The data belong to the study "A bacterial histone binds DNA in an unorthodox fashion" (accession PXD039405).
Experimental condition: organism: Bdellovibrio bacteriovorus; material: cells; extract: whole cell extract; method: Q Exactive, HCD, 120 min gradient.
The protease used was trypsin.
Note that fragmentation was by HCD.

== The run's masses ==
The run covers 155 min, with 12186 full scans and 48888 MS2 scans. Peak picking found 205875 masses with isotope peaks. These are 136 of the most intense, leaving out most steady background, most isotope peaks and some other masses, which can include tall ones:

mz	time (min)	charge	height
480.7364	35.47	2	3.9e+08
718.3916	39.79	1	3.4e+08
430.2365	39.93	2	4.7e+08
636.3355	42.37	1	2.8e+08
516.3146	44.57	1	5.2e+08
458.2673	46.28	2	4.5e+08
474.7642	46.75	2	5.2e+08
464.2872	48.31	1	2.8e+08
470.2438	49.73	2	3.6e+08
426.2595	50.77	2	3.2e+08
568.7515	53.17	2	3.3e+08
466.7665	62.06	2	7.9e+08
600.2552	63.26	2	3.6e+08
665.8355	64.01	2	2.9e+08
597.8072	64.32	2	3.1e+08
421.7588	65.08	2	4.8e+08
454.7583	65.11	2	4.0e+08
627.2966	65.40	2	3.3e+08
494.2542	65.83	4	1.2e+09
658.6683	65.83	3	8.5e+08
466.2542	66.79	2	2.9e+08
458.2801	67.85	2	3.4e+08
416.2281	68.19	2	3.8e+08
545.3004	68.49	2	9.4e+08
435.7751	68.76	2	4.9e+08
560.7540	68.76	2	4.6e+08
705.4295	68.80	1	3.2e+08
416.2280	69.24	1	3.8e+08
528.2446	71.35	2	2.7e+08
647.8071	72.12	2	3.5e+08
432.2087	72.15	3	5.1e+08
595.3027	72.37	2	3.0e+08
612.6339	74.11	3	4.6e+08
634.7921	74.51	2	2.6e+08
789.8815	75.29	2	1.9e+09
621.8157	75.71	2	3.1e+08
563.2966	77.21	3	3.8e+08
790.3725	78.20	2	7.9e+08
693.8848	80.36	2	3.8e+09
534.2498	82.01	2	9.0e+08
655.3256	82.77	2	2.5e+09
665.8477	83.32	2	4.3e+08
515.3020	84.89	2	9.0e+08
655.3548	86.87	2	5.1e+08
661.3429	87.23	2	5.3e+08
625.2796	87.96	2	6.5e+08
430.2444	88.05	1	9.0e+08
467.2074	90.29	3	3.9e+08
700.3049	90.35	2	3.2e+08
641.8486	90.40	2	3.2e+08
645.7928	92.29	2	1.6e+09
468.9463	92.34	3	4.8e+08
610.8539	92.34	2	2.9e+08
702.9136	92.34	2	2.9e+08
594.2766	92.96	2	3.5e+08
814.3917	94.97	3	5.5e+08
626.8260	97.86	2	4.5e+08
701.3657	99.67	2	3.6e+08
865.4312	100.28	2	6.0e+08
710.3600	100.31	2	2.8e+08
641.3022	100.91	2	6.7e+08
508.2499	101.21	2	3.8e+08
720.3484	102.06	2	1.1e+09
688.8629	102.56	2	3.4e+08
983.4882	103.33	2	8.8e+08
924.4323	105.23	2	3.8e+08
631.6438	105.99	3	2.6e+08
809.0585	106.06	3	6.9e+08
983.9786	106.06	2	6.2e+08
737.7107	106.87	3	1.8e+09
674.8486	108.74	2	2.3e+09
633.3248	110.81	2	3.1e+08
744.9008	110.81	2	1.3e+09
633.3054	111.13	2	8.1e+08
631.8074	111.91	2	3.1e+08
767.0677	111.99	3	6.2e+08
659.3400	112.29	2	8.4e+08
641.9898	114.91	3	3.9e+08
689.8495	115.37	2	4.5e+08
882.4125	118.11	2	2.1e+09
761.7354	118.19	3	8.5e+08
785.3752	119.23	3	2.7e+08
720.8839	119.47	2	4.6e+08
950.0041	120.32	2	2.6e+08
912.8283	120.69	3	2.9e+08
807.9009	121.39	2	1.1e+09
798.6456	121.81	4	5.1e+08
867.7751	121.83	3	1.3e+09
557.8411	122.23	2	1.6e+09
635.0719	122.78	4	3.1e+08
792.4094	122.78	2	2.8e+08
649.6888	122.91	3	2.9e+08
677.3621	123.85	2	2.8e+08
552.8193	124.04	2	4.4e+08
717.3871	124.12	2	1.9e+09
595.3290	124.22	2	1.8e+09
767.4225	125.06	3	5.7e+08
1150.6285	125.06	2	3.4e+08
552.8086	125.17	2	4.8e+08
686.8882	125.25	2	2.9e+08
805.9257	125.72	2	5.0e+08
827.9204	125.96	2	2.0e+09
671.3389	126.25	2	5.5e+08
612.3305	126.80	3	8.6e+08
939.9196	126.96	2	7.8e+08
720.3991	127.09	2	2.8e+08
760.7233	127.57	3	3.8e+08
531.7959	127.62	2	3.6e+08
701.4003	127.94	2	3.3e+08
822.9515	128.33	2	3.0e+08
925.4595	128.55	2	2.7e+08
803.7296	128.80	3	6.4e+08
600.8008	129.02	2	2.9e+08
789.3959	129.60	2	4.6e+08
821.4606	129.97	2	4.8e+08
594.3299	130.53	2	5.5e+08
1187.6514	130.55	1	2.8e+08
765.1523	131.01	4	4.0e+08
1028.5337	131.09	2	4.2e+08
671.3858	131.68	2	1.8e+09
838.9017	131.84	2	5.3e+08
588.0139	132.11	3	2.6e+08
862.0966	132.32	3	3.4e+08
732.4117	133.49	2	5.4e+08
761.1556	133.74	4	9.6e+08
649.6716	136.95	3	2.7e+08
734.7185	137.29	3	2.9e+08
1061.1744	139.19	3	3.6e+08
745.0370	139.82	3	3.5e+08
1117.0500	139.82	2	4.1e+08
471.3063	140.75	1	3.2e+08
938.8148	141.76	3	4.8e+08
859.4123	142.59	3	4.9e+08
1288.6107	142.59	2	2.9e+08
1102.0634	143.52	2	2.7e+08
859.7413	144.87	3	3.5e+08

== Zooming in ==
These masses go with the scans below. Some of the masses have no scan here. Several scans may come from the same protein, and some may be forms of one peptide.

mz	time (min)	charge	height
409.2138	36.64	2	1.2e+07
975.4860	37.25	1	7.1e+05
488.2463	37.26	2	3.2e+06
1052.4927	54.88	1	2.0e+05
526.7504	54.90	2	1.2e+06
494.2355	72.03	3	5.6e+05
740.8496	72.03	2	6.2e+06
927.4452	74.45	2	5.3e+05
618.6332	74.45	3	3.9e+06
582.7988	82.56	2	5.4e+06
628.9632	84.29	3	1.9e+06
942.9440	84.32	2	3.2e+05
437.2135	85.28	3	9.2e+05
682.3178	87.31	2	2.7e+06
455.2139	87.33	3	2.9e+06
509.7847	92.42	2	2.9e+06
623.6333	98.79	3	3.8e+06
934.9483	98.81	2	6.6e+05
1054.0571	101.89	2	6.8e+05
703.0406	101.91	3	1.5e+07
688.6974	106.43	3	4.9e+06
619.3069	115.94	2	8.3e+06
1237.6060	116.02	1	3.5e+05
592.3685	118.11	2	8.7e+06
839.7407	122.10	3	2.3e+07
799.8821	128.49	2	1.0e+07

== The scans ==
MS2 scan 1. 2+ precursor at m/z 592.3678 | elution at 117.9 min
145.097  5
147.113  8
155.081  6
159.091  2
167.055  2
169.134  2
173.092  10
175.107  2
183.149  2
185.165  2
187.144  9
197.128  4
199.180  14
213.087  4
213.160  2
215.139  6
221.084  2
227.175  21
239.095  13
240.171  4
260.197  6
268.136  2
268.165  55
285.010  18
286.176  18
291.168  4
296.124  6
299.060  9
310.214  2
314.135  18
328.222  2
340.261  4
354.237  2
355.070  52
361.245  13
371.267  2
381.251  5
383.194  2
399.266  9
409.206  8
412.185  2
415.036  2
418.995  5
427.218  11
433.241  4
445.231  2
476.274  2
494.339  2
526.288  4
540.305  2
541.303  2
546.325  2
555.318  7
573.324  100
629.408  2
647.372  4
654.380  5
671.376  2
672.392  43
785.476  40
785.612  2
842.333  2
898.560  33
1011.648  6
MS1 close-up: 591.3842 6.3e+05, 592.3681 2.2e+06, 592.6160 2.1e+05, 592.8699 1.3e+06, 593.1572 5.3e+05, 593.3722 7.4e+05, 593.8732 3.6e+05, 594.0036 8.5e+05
Annotation: y1+ 147.113 | y2+ 260.197 | y3+ 361.245 | y4+ 476.274 | y5+ 573.324 | y6+ 672.392 | y7+ 785.476 | y8+ 898.560 | y9+ 1011.648 | b2+ 173.092 | b3+ 286.176 | b4+ 399.266 | y5-H2O+ 555.318 | y6-H2O+ 654.380 | b2-H2O+ 155.081 | b3-H2O+ 268.165 | b4-H2O+ 381.251 | b5-H2O+ 494.339 | a2+ 145.097 | a4+ 371.267 | internal-VP-CO 169.134 | internal-LV-CO 185.165 | internal-TI-CO 187.144 | internal-VP 197.128 | internal-IL-CO 199.180 | internal-PD 213.087 | internal-LV 213.160 | internal-TI 215.139 | internal-IL 227.175 | internal-PDT-H2O 296.124 | internal-LVP 310.214 | internal-PDT 314.135 | internal-TIL 328.222 | internal-ILL 340.261 | internal-PDTL 427.218
ID: ATILLVPDTLK (confidence 99%)
Protein: UDP-N-acetylmuramoyl-tripeptide--D-alanyl-D-alanine ligase (murF, Q6MIF5)

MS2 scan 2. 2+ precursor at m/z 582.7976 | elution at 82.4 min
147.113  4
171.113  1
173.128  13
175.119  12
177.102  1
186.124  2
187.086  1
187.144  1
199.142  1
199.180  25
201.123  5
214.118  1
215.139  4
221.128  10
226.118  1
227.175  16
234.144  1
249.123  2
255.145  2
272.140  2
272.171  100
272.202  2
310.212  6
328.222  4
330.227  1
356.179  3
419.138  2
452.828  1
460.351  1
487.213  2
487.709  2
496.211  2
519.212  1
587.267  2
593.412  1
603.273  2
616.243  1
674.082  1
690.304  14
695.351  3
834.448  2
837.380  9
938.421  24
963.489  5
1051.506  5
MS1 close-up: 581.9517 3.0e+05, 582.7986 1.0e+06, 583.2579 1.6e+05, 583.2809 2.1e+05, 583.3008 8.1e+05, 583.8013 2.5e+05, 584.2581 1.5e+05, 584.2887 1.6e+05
Annotation: y1+ 175.119 | y2+ 272.171 | y5+ 603.273 | y6+ 690.304 | y7+ 837.380 | y8+ 938.421 | y9+ 1051.506 | b2+ 227.175 | b3+ 328.222 | y2-NH3+ 255.145 | b3-H2O+ 310.212 | a2+ 199.180 | internal-LT-CO 187.144 | internal-LT 215.139 | internal-TF-CO 221.128 | internal-TF 249.123 | internal-SSED 419.138
ID: ILTFSSEDPR (confidence 85%); else LLTFSSEDPR (confidence 10%)
Protein: UDP-N-acetylmuramoyl-tripeptide--D-alanyl-D-alanine ligase (murF, Q6MIF5)

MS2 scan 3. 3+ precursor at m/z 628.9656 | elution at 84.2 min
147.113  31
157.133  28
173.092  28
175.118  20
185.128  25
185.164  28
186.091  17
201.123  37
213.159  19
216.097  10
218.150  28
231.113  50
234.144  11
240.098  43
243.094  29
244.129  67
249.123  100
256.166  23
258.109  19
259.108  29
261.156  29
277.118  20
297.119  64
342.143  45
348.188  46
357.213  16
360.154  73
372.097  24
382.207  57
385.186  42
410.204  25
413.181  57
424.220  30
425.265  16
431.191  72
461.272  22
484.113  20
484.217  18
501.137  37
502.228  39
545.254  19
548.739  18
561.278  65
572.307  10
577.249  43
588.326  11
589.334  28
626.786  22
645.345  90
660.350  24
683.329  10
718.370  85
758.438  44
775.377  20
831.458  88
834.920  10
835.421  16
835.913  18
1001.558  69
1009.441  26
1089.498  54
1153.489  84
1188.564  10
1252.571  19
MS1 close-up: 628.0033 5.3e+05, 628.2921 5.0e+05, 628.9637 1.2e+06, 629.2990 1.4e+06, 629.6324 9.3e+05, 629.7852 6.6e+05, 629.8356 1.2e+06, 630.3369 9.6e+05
Annotation: y1+ 147.113 | y2+ 261.156 | y3+ 424.220 | y4+ 561.278 | y5+ 660.350 | y6+ 775.377 | y8+ 1009.441 | y9++ 548.739 | y10+ 1153.489 | y10++ 577.249 | y11+ 1252.571 | y11++ 626.786 | y12++ 683.329 | b2+ 277.118 | y2-NH3+ 244.129 | y10-CH4SO+ 1089.498 | y10-CH4SO++ 545.254 | y11-CH4SO+ 1188.564 | b2-H2O+ 259.108 | b3-H2O+ 360.154 | b4-H2O+ 431.191 | b5-H2O+ 502.228 | a2+ 249.123 | internal-AAL 256.166 | internal-TAAL 357.213
ID: EFTAALVGSSM[Oxidation]DVHYNK (confidence 99%)
Protein: UDP-N-acetylmuramoyl-tripeptide--D-alanyl-D-alanine ligase (murF, Q6MIF5)
Apparently also in the isolation window: EQGLLEQINSK (2+), giving y2+ 234.144 | b2+ 258.109 | y3+ 348.188 | y4+ 461.272 | y5+ 589.334 | y6+ 718.370 | y7+ 831.458 | y9+ 1001.558

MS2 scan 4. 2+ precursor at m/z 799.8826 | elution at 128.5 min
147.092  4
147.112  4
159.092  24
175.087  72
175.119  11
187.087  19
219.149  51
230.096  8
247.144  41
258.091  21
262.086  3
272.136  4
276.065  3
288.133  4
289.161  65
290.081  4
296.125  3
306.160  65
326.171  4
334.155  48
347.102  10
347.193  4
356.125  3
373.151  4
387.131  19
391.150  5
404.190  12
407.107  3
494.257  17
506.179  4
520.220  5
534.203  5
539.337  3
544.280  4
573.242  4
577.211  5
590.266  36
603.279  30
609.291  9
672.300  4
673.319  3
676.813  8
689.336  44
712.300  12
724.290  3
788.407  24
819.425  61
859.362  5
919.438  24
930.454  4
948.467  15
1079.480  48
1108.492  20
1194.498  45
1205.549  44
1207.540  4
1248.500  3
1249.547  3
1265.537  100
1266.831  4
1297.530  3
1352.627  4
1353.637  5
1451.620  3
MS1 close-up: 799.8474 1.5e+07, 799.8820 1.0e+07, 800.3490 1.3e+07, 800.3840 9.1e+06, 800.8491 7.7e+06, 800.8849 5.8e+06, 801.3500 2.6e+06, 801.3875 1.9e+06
Annotation: y1+ 147.112 | y3+ 347.193 | y4+ 494.257 | y5+ 609.291 | y7+ 819.425 | y8+ 948.467 | y9+ 1108.492 | y10+ 1205.549 | y10++ 603.279 | y11+ 1352.627 | y11++ 676.813 | b2+ 247.144 | y8-H2O+ 930.454 | a2+ 219.149 | internal-PLD 326.171 | internal-PC[Carbamidomethyl]E 387.131 | internal-FPC[Carbamidomethyl]E 534.203 | internal-PLDFA 544.280 | internal-PLDFAE 673.319 | internal-PC[Carbamidomethyl]EPLD 712.300 | y11+ 13C 1353.637
ID: FVFPC[Carbamidomethyl]EPLDFAEK (confidence 99%)
Protein: UDP-N-acetylmuramoyl-tripeptide--D-alanyl-D-alanine ligase (murF, Q6MIF5)
Apparently also in the isolation window: FWADC[Carbamidomethyl]MVVWDNR (2+), giving y1+ 175.119 | y2+ 289.161 | b2+ 334.155 | y3+ 404.190 | b4+ 520.220 | y4+ 590.266 | y5+ 689.336 | y6+ 788.407 | y8+ 1079.480 | y9+ 1194.498 | y10+ 1265.537 | y11+ 1451.620

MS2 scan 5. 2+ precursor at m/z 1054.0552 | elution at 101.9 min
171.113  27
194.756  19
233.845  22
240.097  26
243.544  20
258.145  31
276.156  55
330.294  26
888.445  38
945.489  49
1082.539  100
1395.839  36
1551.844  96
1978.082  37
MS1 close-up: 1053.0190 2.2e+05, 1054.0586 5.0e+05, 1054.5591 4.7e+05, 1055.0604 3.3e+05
Annotation: y2+ 276.156 | y8+ 945.489 | y9+ 1082.539 | y14+ 1551.844 | b2+ 171.113 | y2-H2O+ 258.145
ID: AVEQGASGLLVHEENALIEK (confidence 90%)
Protein: UDP-N-acetylmuramoyl-tripeptide--D-alanyl-D-alanine ligase (murF, Q6MIF5)

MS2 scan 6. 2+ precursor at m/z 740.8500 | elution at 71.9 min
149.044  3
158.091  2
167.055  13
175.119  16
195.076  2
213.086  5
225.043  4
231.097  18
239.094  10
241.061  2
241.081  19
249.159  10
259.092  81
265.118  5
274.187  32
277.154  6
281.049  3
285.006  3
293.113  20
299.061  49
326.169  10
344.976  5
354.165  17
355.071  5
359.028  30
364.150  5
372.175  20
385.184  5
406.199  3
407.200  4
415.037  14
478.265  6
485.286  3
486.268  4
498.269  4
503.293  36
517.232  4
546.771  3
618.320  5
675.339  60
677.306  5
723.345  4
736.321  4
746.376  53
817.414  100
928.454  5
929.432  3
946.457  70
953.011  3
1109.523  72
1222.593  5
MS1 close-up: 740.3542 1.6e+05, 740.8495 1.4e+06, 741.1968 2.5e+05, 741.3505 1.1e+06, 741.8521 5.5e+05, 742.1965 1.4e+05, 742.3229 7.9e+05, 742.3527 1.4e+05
Annotation: y1+ 175.119 | y2+ 274.187 | y4+ 503.293 | y5+ 618.320 | y6+ 675.339 | y7+ 746.376 | y8+ 817.414 | y9+ 946.457 | y10+ 1109.523 | y11+ 1222.593 | b2+ 259.092 | b3+ 372.175 | y1-NH3+ 158.091 | y4-H2O+ 485.286 | y4-NH3+ 486.268 | y9-H2O+ 928.454 | y9-NH3+ 929.432 | b2-H2O+ 241.081 | b3-H2O+ 354.165 | b4-H2O+ 517.232 | a2+ 231.097 | internal-IY-CO 249.159 | internal-YE-CO 265.118 | internal-IY 277.154 | internal-YE 293.113 | internal-YEA 364.150 | internal-EIY 406.199
ID: EEIYEAAGDQTVR (confidence 99%)
Protein: UDP-N-acetylmuramoyl-tripeptide--D-alanyl-D-alanine ligase (murF, Q6MIF5)

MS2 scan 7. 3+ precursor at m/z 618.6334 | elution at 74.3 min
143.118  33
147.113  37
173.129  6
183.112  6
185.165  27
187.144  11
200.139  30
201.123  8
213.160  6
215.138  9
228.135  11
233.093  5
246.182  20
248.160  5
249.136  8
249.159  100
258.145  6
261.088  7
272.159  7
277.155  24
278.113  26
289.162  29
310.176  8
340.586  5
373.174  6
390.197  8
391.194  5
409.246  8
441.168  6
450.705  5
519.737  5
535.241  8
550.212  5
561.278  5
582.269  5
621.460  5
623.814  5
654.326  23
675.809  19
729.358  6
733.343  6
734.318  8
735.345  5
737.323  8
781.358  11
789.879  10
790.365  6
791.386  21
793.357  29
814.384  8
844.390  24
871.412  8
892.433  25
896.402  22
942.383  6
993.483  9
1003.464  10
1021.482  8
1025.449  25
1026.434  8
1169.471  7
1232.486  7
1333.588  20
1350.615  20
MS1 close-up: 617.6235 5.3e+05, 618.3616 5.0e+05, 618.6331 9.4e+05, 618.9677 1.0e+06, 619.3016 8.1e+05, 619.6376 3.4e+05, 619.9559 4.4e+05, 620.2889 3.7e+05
Annotation: y1+ 147.113 | y2+ 246.182 | y3+ 409.246 | y5+ 654.326 | y6+ 791.386 | y7+ 892.433 | y9++ 561.278 | y11+ 1350.615 | y11++ 675.809 | b2+ 277.155 | b3+ 391.194 | b6+ 733.343 | y8-NH3+ 1003.464 | y11-NH3+ 1333.588 | a2+ 249.159
ID: IYNLDNTQTHNMYVK (confidence 99%)
Protein: UDP-N-acetylmuramoyl-tripeptide--D-alanyl-D-alanine ligase (murF, Q6MIF5)

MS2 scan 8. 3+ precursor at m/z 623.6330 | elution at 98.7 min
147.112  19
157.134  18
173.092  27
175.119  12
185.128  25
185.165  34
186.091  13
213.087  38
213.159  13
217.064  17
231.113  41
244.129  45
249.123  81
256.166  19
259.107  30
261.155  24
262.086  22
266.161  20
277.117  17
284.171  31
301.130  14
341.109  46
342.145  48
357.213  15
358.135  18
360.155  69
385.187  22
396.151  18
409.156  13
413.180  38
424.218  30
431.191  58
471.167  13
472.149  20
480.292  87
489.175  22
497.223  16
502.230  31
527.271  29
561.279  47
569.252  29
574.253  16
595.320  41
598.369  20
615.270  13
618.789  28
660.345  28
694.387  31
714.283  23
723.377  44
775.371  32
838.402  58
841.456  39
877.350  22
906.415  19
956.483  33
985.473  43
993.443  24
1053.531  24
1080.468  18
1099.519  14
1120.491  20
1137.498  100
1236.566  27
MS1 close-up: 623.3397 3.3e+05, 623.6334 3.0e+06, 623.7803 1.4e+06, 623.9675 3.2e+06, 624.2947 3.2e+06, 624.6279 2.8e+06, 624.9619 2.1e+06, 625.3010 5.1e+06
Relative to scan 3, the neutral mass is about 16.00 Da lighter. The peaks in common include that scan's b2+, y1+, y2+, y3+, y4+, y5+ and y6+. Shifted by that mass, divided by the ion's charge: scan 3's y8+ to 993.443, y10+ to 1137.498, y10++ to 569.252, y11+ to 1236.566, y11++ to 618.789.
Annotation: y1+ 147.112 | y2+ 261.155 | y3+ 424.218 | y4+ 561.279 | y5+ 660.345 | y6+ 775.371 | y7+ 906.415 | y8+ 993.443 | y8++ 497.223 | y9+ 1080.468 | y10+ 1137.498 | y10++ 569.252 | y11+ 1236.566 | y11++ 618.789 | b2+ 277.117 | y2-NH3+ 244.129 | b2-H2O+ 259.107 | b3-H2O+ 360.155 | b4-H2O+ 431.191 | b5-H2O+ 502.230 | a2+ 249.123 | internal-AL-CO 157.134 | internal-TA 173.092 | internal-AL 185.128 | internal-LV-CO 185.165 | internal-LV 213.159 | internal-AAL 256.166 | internal-HY 301.130 | internal-TAAL 357.213
ID: EFTAALVGSSMDVHYNK (confidence 95%)
Protein: UDP-N-acetylmuramoyl-tripeptide--D-alanyl-D-alanine ligase (murF, Q6MIF5)
Apparently also in the isolation window: M[Oxidation]NFDSNSLFR (2+), giving y1+ 175.119 | b2+ 262.086 | b3+ 409.156 | y6+ 723.377 | y7+ 838.402 | y8+ 985.473 | y9+ 1099.519

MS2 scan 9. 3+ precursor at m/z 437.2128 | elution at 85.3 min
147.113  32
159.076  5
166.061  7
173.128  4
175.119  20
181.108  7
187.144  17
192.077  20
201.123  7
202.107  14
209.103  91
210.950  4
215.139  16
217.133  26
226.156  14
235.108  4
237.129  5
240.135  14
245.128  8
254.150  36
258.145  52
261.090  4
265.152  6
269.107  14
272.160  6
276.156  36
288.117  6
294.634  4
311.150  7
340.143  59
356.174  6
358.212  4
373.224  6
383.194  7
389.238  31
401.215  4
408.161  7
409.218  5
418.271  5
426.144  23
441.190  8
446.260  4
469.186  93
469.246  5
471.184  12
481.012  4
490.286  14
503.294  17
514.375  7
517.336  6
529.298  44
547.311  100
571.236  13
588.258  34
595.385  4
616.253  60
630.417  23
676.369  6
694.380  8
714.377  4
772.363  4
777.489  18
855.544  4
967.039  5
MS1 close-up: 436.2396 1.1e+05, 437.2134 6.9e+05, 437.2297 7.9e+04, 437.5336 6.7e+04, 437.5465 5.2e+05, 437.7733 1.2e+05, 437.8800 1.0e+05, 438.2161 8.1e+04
Annotation: y1+ 147.113 | y2+ 276.156 | y3+ 389.238 | y4+ 490.286 | y5+ 547.311 | y6+ 694.380 | b2+ 209.103 | b3+ 340.143 | b4+ 469.186 | b5+ 616.253 | y2-H2O+ 258.145 | y5-H2O+ 529.298 | y5-H2O++ 265.152 | y6-H2O+ 676.369 | a2+ 181.108 | a4+ 441.190 | a5+ 588.258 | internal-GT 159.076 | internal-TI-CO 187.144 | internal-TI 215.139 | internal-GTI-H2O 254.150 | internal-ME 261.090 | internal-HM 269.107 | internal-GTI 272.160 | internal-MEF 408.161
ID: AHMEFFGTIEK (confidence 99%)
Protein: UDP-N-acetylmuramoyl-tripeptide--D-alanyl-D-alanine ligase (murF, Q6MIF5)

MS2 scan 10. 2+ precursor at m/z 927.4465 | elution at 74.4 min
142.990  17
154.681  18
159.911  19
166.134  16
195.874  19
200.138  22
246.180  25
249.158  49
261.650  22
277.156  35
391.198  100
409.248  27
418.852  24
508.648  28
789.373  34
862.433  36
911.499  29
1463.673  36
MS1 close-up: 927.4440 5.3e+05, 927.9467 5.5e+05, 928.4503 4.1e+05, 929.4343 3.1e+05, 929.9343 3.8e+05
The same neutral mass as scan 7, in a different charge state and at about the same time. Recurring here: that scan's b2+, b3+, y2+ and y3+.
Annotation: y2+ 246.180 | y3+ 409.248 | y12+ 1463.673 | y13++ 789.373 | b2+ 277.156 | b3+ 391.198 | a2+ 249.158
ID: IYNLDNTQTHNMYVK (confidence 90%)
Protein: UDP-N-acetylmuramoyl-tripeptide--D-alanyl-D-alanine ligase (murF, Q6MIF5)

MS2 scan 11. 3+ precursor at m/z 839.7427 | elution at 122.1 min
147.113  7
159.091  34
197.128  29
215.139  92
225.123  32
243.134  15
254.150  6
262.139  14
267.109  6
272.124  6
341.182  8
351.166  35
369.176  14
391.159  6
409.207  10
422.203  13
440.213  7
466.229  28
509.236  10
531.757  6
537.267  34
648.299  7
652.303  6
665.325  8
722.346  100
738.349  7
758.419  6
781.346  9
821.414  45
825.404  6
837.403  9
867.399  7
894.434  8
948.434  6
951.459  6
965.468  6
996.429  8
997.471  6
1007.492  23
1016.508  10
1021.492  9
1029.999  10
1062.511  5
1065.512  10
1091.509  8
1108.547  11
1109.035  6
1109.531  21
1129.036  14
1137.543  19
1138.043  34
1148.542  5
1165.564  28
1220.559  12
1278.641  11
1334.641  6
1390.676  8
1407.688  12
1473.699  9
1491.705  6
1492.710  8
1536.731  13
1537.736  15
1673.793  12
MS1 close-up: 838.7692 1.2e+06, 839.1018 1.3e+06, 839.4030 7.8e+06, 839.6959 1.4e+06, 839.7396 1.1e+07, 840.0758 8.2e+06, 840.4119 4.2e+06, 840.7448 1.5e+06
Annotation: y1+ 147.113 | y2+ 262.139 | y3+ 409.207 | y4+ 466.229 | y5+ 537.267 | y6+ 665.325 | y7+ 722.346 | y8+ 821.414 | y9+ 1007.492 | y10+ 1108.547 | y11+ 1165.564 | y12+ 1278.641 | y13+ 1407.688 | y14+ 1536.731 | y15+ 1673.793 | y15++ 837.403 | y19++ 1029.999 | y20++ 1065.512 | y21++ 1109.035 | y22++ 1137.543 | b2+ 243.134 | b11+ 1109.531 | y6-NH3+ 648.299 | y11-NH3+ 1148.542 | y19-NH3++ 1021.492 | y22-NH3++ 1129.036 | b2-H2O+ 225.123 | b4-H2O+ 369.176 | b5-H2O+ 440.213 | b9-H2O+ 825.404 | b11-H2O+ 1091.509 | b12-H2O+ 1220.559 | b15-H2O+ 1491.705 | a2+ 215.139 | internal-HE 267.109 | internal-AGFD 391.159 | internal-LHEE 509.236 | Imm-W 159.091 | y22++ 13C 1138.043 | b15-H2O+ 13C 1492.710 | y14+ 13C 1537.736
ID: ELGSASANLHEELGTWVGQAGFDK via the M+1 peak (confidence 99%)
Protein: UDP-N-acetylmuramoyl-tripeptide--D-alanyl-D-alanine ligase (murF, Q6MIF5)

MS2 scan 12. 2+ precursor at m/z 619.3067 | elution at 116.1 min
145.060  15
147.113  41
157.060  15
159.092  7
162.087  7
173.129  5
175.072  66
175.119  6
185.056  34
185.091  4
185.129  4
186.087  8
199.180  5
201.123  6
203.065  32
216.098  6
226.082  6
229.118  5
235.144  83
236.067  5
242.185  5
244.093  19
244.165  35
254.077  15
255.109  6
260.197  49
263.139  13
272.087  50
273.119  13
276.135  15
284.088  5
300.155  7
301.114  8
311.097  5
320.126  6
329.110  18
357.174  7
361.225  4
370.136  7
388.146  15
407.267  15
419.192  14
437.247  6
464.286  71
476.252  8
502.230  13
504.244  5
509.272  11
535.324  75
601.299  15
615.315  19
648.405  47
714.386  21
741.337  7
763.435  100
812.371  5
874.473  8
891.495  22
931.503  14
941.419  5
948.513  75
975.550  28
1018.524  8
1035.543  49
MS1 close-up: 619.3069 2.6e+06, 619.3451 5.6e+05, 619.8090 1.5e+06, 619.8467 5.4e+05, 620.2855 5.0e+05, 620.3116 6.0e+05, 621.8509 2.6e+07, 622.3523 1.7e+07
Annotation: y1+ 147.113 | y2+ 260.197 | y3+ 407.267 | y4+ 464.286 | y5+ 535.324 | y6+ 648.405 | y7+ 763.435 | y8+ 891.495 | y9+ 948.513 | y10+ 1035.543 | b2+ 203.065 | y2-H2O+ 242.185 | y8-NH3+ 874.473 | y8-H2O++ 437.247 | y10-NH3+ 1018.524 | y10-H2O++ 509.272 | b2-H2O+ 185.056 | b3-H2O+ 272.087 | b4-H2O+ 329.110 | a2+ 175.072 | internal-SG 145.060 | internal-LA 185.129 | internal-GQ 186.087 | internal-DL-CO 201.123 | internal-QD-CO 216.098 | internal-DL 229.118 | internal-QD 244.093 | internal-SGQ-H2O 255.109 | internal-SGQ 273.119 | internal-AGF 276.135 | internal-DLA 300.155 | internal-GQD 301.114 | internal-QDL 357.174 | internal-SGQD 388.146
ID: DSSGQDLAGFLK (confidence 99%)
Protein: UDP-N-acetylmuramoyl-tripeptide--D-alanyl-D-alanine ligase (murF, Q6MIF5)

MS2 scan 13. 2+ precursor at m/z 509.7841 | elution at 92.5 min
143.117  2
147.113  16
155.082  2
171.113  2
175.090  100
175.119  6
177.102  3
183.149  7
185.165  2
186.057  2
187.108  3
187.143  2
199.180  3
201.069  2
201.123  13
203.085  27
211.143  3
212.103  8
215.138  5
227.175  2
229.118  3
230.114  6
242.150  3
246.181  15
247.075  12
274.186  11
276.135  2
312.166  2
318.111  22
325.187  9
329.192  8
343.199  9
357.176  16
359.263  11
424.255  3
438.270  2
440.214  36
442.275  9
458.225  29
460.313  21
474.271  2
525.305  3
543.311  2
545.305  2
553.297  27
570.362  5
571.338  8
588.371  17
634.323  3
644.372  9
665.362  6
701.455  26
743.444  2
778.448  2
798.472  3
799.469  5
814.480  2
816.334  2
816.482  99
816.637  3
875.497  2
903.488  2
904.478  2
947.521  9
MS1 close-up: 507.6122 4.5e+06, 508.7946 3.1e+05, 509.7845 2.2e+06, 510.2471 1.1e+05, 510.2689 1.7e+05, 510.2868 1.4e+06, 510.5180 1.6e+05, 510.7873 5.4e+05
Annotation: y1+ 147.113 | y2+ 246.181 | y3+ 359.263 | y4+ 460.313 | y5+ 588.371 | y6+ 701.455 | y7+ 816.482 | y8+ 947.521 | b2+ 203.085 | b3+ 318.111 | y5-H2O+ 570.362 | y7-H2O+ 798.472 | a2+ 175.090 | internal-TI-CO 187.143 | internal-DL-CO 201.123 | internal-QT-H2O 212.103 | internal-TI 215.138 | internal-DL 229.118 | internal-QT 230.114 | internal-LQ 242.150 | internal-MD 247.075 | internal-LQT-H2O 325.187 | internal-LQT 343.199 | internal-DLQ 357.176 | internal-DLQT 458.225
ID: AMDLQTIVK (confidence 99%)
Protein: UDP-N-acetylmuramoyl-tripeptide--D-alanyl-D-alanine ligase (murF, Q6MIF5)

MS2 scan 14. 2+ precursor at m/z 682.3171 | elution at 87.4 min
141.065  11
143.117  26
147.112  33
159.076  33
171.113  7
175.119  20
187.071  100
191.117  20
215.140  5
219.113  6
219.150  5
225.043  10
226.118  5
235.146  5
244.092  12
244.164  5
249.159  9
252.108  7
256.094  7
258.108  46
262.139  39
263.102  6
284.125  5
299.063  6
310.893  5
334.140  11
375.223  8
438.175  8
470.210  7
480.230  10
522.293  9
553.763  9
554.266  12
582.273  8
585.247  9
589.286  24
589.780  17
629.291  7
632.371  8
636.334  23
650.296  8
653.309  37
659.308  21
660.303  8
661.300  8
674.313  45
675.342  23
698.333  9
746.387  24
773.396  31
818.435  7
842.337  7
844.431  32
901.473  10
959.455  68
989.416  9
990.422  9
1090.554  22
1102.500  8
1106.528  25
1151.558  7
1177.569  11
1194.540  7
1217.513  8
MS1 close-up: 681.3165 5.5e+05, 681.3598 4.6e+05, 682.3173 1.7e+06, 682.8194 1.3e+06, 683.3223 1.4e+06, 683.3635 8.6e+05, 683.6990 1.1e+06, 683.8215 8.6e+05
Annotation: y1+ 147.112 | y2+ 262.139 | y3+ 375.223 | y4+ 522.293 | y5+ 636.334 | y6+ 773.396 | y7+ 844.431 | y8+ 959.455 | y8++ 480.230 | y9+ 1106.528 | y9++ 553.763 | y10+ 1177.569 | y10++ 589.286 | b2+ 187.071 | b3+ 258.108 | b8+ 842.337 | b9+ 989.416 | b10+ 1102.500 | b11+ 1217.513 | a2+ 159.076 | internal-AF-CO 191.117 | internal-AF 219.113 | internal-HN 252.108 | internal-FD 263.102 | internal-AFD 334.140 | internal-DAHN 438.175 | internal-AHNF 470.210 | y9++ 13C 554.266 | b9+ 13C 990.422
ID: GEAFDAHNFLDK (confidence 99%)
Protein: UDP-N-acetylmuramoyl-tripeptide--D-alanyl-D-alanine ligase (murF, Q6MIF5)

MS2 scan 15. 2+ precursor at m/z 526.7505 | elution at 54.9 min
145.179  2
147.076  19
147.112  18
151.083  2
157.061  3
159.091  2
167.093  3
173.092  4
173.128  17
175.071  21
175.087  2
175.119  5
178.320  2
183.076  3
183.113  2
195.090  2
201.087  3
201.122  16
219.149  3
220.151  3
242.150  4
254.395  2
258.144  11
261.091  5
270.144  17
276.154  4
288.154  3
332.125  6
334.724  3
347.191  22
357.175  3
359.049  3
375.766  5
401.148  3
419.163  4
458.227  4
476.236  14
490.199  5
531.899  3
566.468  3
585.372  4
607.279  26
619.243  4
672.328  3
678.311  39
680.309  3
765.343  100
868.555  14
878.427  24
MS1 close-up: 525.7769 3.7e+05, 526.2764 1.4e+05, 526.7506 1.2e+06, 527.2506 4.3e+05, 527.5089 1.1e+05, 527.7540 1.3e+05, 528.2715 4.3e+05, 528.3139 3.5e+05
Annotation: y1+ 147.112 | y2+ 276.154 | y3+ 347.191 | y4+ 476.236 | y5+ 607.279 | y6+ 678.311 | y7+ 765.343 | y8+ 878.427 | b2+ 175.071 | b3+ 288.154 | y2-H2O+ 258.144 | y4-H2O+ 458.227 | b2-H2O+ 157.061 | b3-H2O+ 270.144 | b4-H2O+ 357.175 | a2+ 147.076 | internal-EA-CO 173.092 | internal-SL-CO 173.128 | internal-EA-H2O 183.076 | internal-SL-H2O 183.113 | internal-EA 201.087 | internal-SL 201.122 | internal-ME 261.091 | internal-AME 332.125
ID: SSLSAMEAEK (confidence 99%)
Protein: DUF2799 domain-containing protein (Bd3567, Q6MHH7)

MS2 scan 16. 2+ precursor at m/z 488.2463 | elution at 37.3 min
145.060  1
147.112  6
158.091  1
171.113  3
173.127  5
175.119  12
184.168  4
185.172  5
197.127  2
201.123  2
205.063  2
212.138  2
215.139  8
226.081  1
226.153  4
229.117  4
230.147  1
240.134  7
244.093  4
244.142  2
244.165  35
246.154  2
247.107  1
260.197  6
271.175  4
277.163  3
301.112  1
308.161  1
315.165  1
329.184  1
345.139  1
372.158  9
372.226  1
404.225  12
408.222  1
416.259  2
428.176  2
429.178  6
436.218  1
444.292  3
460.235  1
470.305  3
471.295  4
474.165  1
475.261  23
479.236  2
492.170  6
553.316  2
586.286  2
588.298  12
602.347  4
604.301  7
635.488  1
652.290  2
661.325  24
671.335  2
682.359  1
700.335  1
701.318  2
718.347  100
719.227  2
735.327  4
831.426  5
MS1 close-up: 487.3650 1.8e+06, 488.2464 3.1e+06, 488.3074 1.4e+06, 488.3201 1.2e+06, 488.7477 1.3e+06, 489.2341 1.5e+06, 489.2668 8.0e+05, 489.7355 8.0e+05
Annotation: y1+ 175.119 | y2+ 246.154 | y4+ 404.225 | y5+ 475.261 | y6+ 604.301 | y7+ 661.325 | y8+ 718.347 | y9+ 831.426 | b2+ 145.060 | b4+ 315.165 | y1-NH3+ 158.091 | y6-H2O+ 586.286 | y8-H2O+ 700.335 | y8-NH3+ 701.318 | b3-H2O+ 240.134 | a3+ 230.147 | parent-H2O++ 479.236 | internal-IG 171.113 | internal-SI-CO 173.127 | internal-SI 201.123 | internal-GGE-H2O 226.081 | internal-GGE 244.093
ID: GSIGGEAGTAR (confidence 99%)
Protein: UDP-N-acetylmuramoyl-tripeptide--D-alanyl-D-alanine ligase (murF, Q6MIF5)

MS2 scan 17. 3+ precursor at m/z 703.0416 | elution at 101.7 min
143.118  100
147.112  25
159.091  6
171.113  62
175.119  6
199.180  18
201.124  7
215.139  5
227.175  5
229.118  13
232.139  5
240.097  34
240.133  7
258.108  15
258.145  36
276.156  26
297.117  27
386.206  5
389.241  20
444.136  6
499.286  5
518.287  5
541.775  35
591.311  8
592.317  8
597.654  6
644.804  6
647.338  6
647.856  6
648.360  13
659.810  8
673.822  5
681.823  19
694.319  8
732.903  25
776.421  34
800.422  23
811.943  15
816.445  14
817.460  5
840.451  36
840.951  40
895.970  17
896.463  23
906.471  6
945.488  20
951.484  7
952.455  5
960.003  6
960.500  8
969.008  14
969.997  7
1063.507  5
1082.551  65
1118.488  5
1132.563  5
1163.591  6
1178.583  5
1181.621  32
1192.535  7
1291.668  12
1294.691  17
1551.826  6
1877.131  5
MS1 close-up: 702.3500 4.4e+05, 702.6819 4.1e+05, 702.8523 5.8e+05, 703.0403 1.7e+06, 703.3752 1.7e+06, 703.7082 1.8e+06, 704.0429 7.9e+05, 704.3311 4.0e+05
Same neutral mass as scan 5, at another charge and at about the same time. Shared peaks include scan 5's b2+, y2+, y8+, y9+ and y14+.
Annotation: y1+ 147.112 | y2+ 276.156 | y3+ 389.241 | y7+ 816.445 | y8+ 945.488 | y9+ 1082.551 | y9++ 541.775 | y10+ 1181.621 | y10++ 591.311 | y11+ 1294.691 | y11++ 647.856 | y13++ 732.903 | y14+ 1551.826 | y14++ 776.421 | y15++ 811.943 | y16++ 840.451 | y18++ 969.008 | b2+ 171.113 | b13+ 1291.668 | y2-H2O+ 258.145 | y10-H2O+ 1163.591 | y17-NH3++ 895.970 | y18-H2O++ 960.003 | y18-NH3++ 960.500 | a2+ 143.118 | internal-LL-CO 199.180 | internal-VE-CO 201.124 | internal-LL 227.175 | internal-VE 229.118 | internal-EQ-H2O 240.097 | internal-EQ 258.108 | y16++ 13C 840.951
ID: AVEQGASGLLVHEENALIEK (confidence 99%)
Protein: UDP-N-acetylmuramoyl-tripeptide--D-alanyl-D-alanine ligase (murF, Q6MIF5)

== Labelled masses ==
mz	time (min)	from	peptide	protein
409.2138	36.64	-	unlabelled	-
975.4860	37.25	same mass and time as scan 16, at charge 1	GSIGGEAGTAR	murF
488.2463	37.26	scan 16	GSIGGEAGTAR	murF
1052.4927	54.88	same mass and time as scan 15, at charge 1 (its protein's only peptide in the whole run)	SSLSAMEAEK	DUF2799 domain-containing protein (Q6MHH7) (rests on one peptide)
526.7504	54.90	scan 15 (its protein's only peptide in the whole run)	SSLSAMEAEK	DUF2799 domain-containing protein (Q6MHH7) (rests on one peptide)
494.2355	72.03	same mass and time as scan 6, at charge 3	EEIYEAAGDQTVR	murF
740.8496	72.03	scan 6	EEIYEAAGDQTVR	murF
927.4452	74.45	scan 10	IYNLDNTQTHNMYVK	murF
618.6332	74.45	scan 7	IYNLDNTQTHNMYVK	murF
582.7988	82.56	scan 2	ILTFSSEDPR	murF
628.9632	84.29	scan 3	EFTAALVGSSM[Oxidation]DVHYNK	murF
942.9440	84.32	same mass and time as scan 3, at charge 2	EFTAALVGSSM[Oxidation]DVHYNK	murF
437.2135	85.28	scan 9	AHMEFFGTIEK	murF
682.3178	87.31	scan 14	GEAFDAHNFLDK	murF
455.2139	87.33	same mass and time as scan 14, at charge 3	GEAFDAHNFLDK	murF
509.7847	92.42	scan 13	AMDLQTIVK	murF
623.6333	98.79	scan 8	EFTAALVGSSMDVHYNK	murF
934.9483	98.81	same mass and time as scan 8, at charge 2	EFTAALVGSSMDVHYNK	murF
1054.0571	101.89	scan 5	AVEQGASGLLVHEENALIEK	murF
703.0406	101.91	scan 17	AVEQGASGLLVHEENALIEK	murF
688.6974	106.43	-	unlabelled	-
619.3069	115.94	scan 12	DSSGQDLAGFLK	murF
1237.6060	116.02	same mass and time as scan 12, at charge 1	DSSGQDLAGFLK	murF
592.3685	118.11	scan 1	ATILLVPDTLK	murF
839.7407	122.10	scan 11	ELGSASANLHEELGTWVGQAGFDK via the M+1 peak	murF
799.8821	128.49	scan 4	FVFPC[Carbamidomethyl]EPLDFAEK	murF

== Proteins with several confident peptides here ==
- Scans 1, 2, 3, 4, 5, 6, 7, 8, 9, 10, 11, 12, 13, 14, 16 and 17: 13 peptides of UDP-N-acetylmuramoyl-tripeptide--D-alanyl-D-alanine ligase (murF, Q6MIF5). These scans cover residues 3-11, 46-77, 82-92, 123-139, 194-204, 210-237, 247-256, 275-285, 376-399, 431-442 and 460-472 of its 473 residues.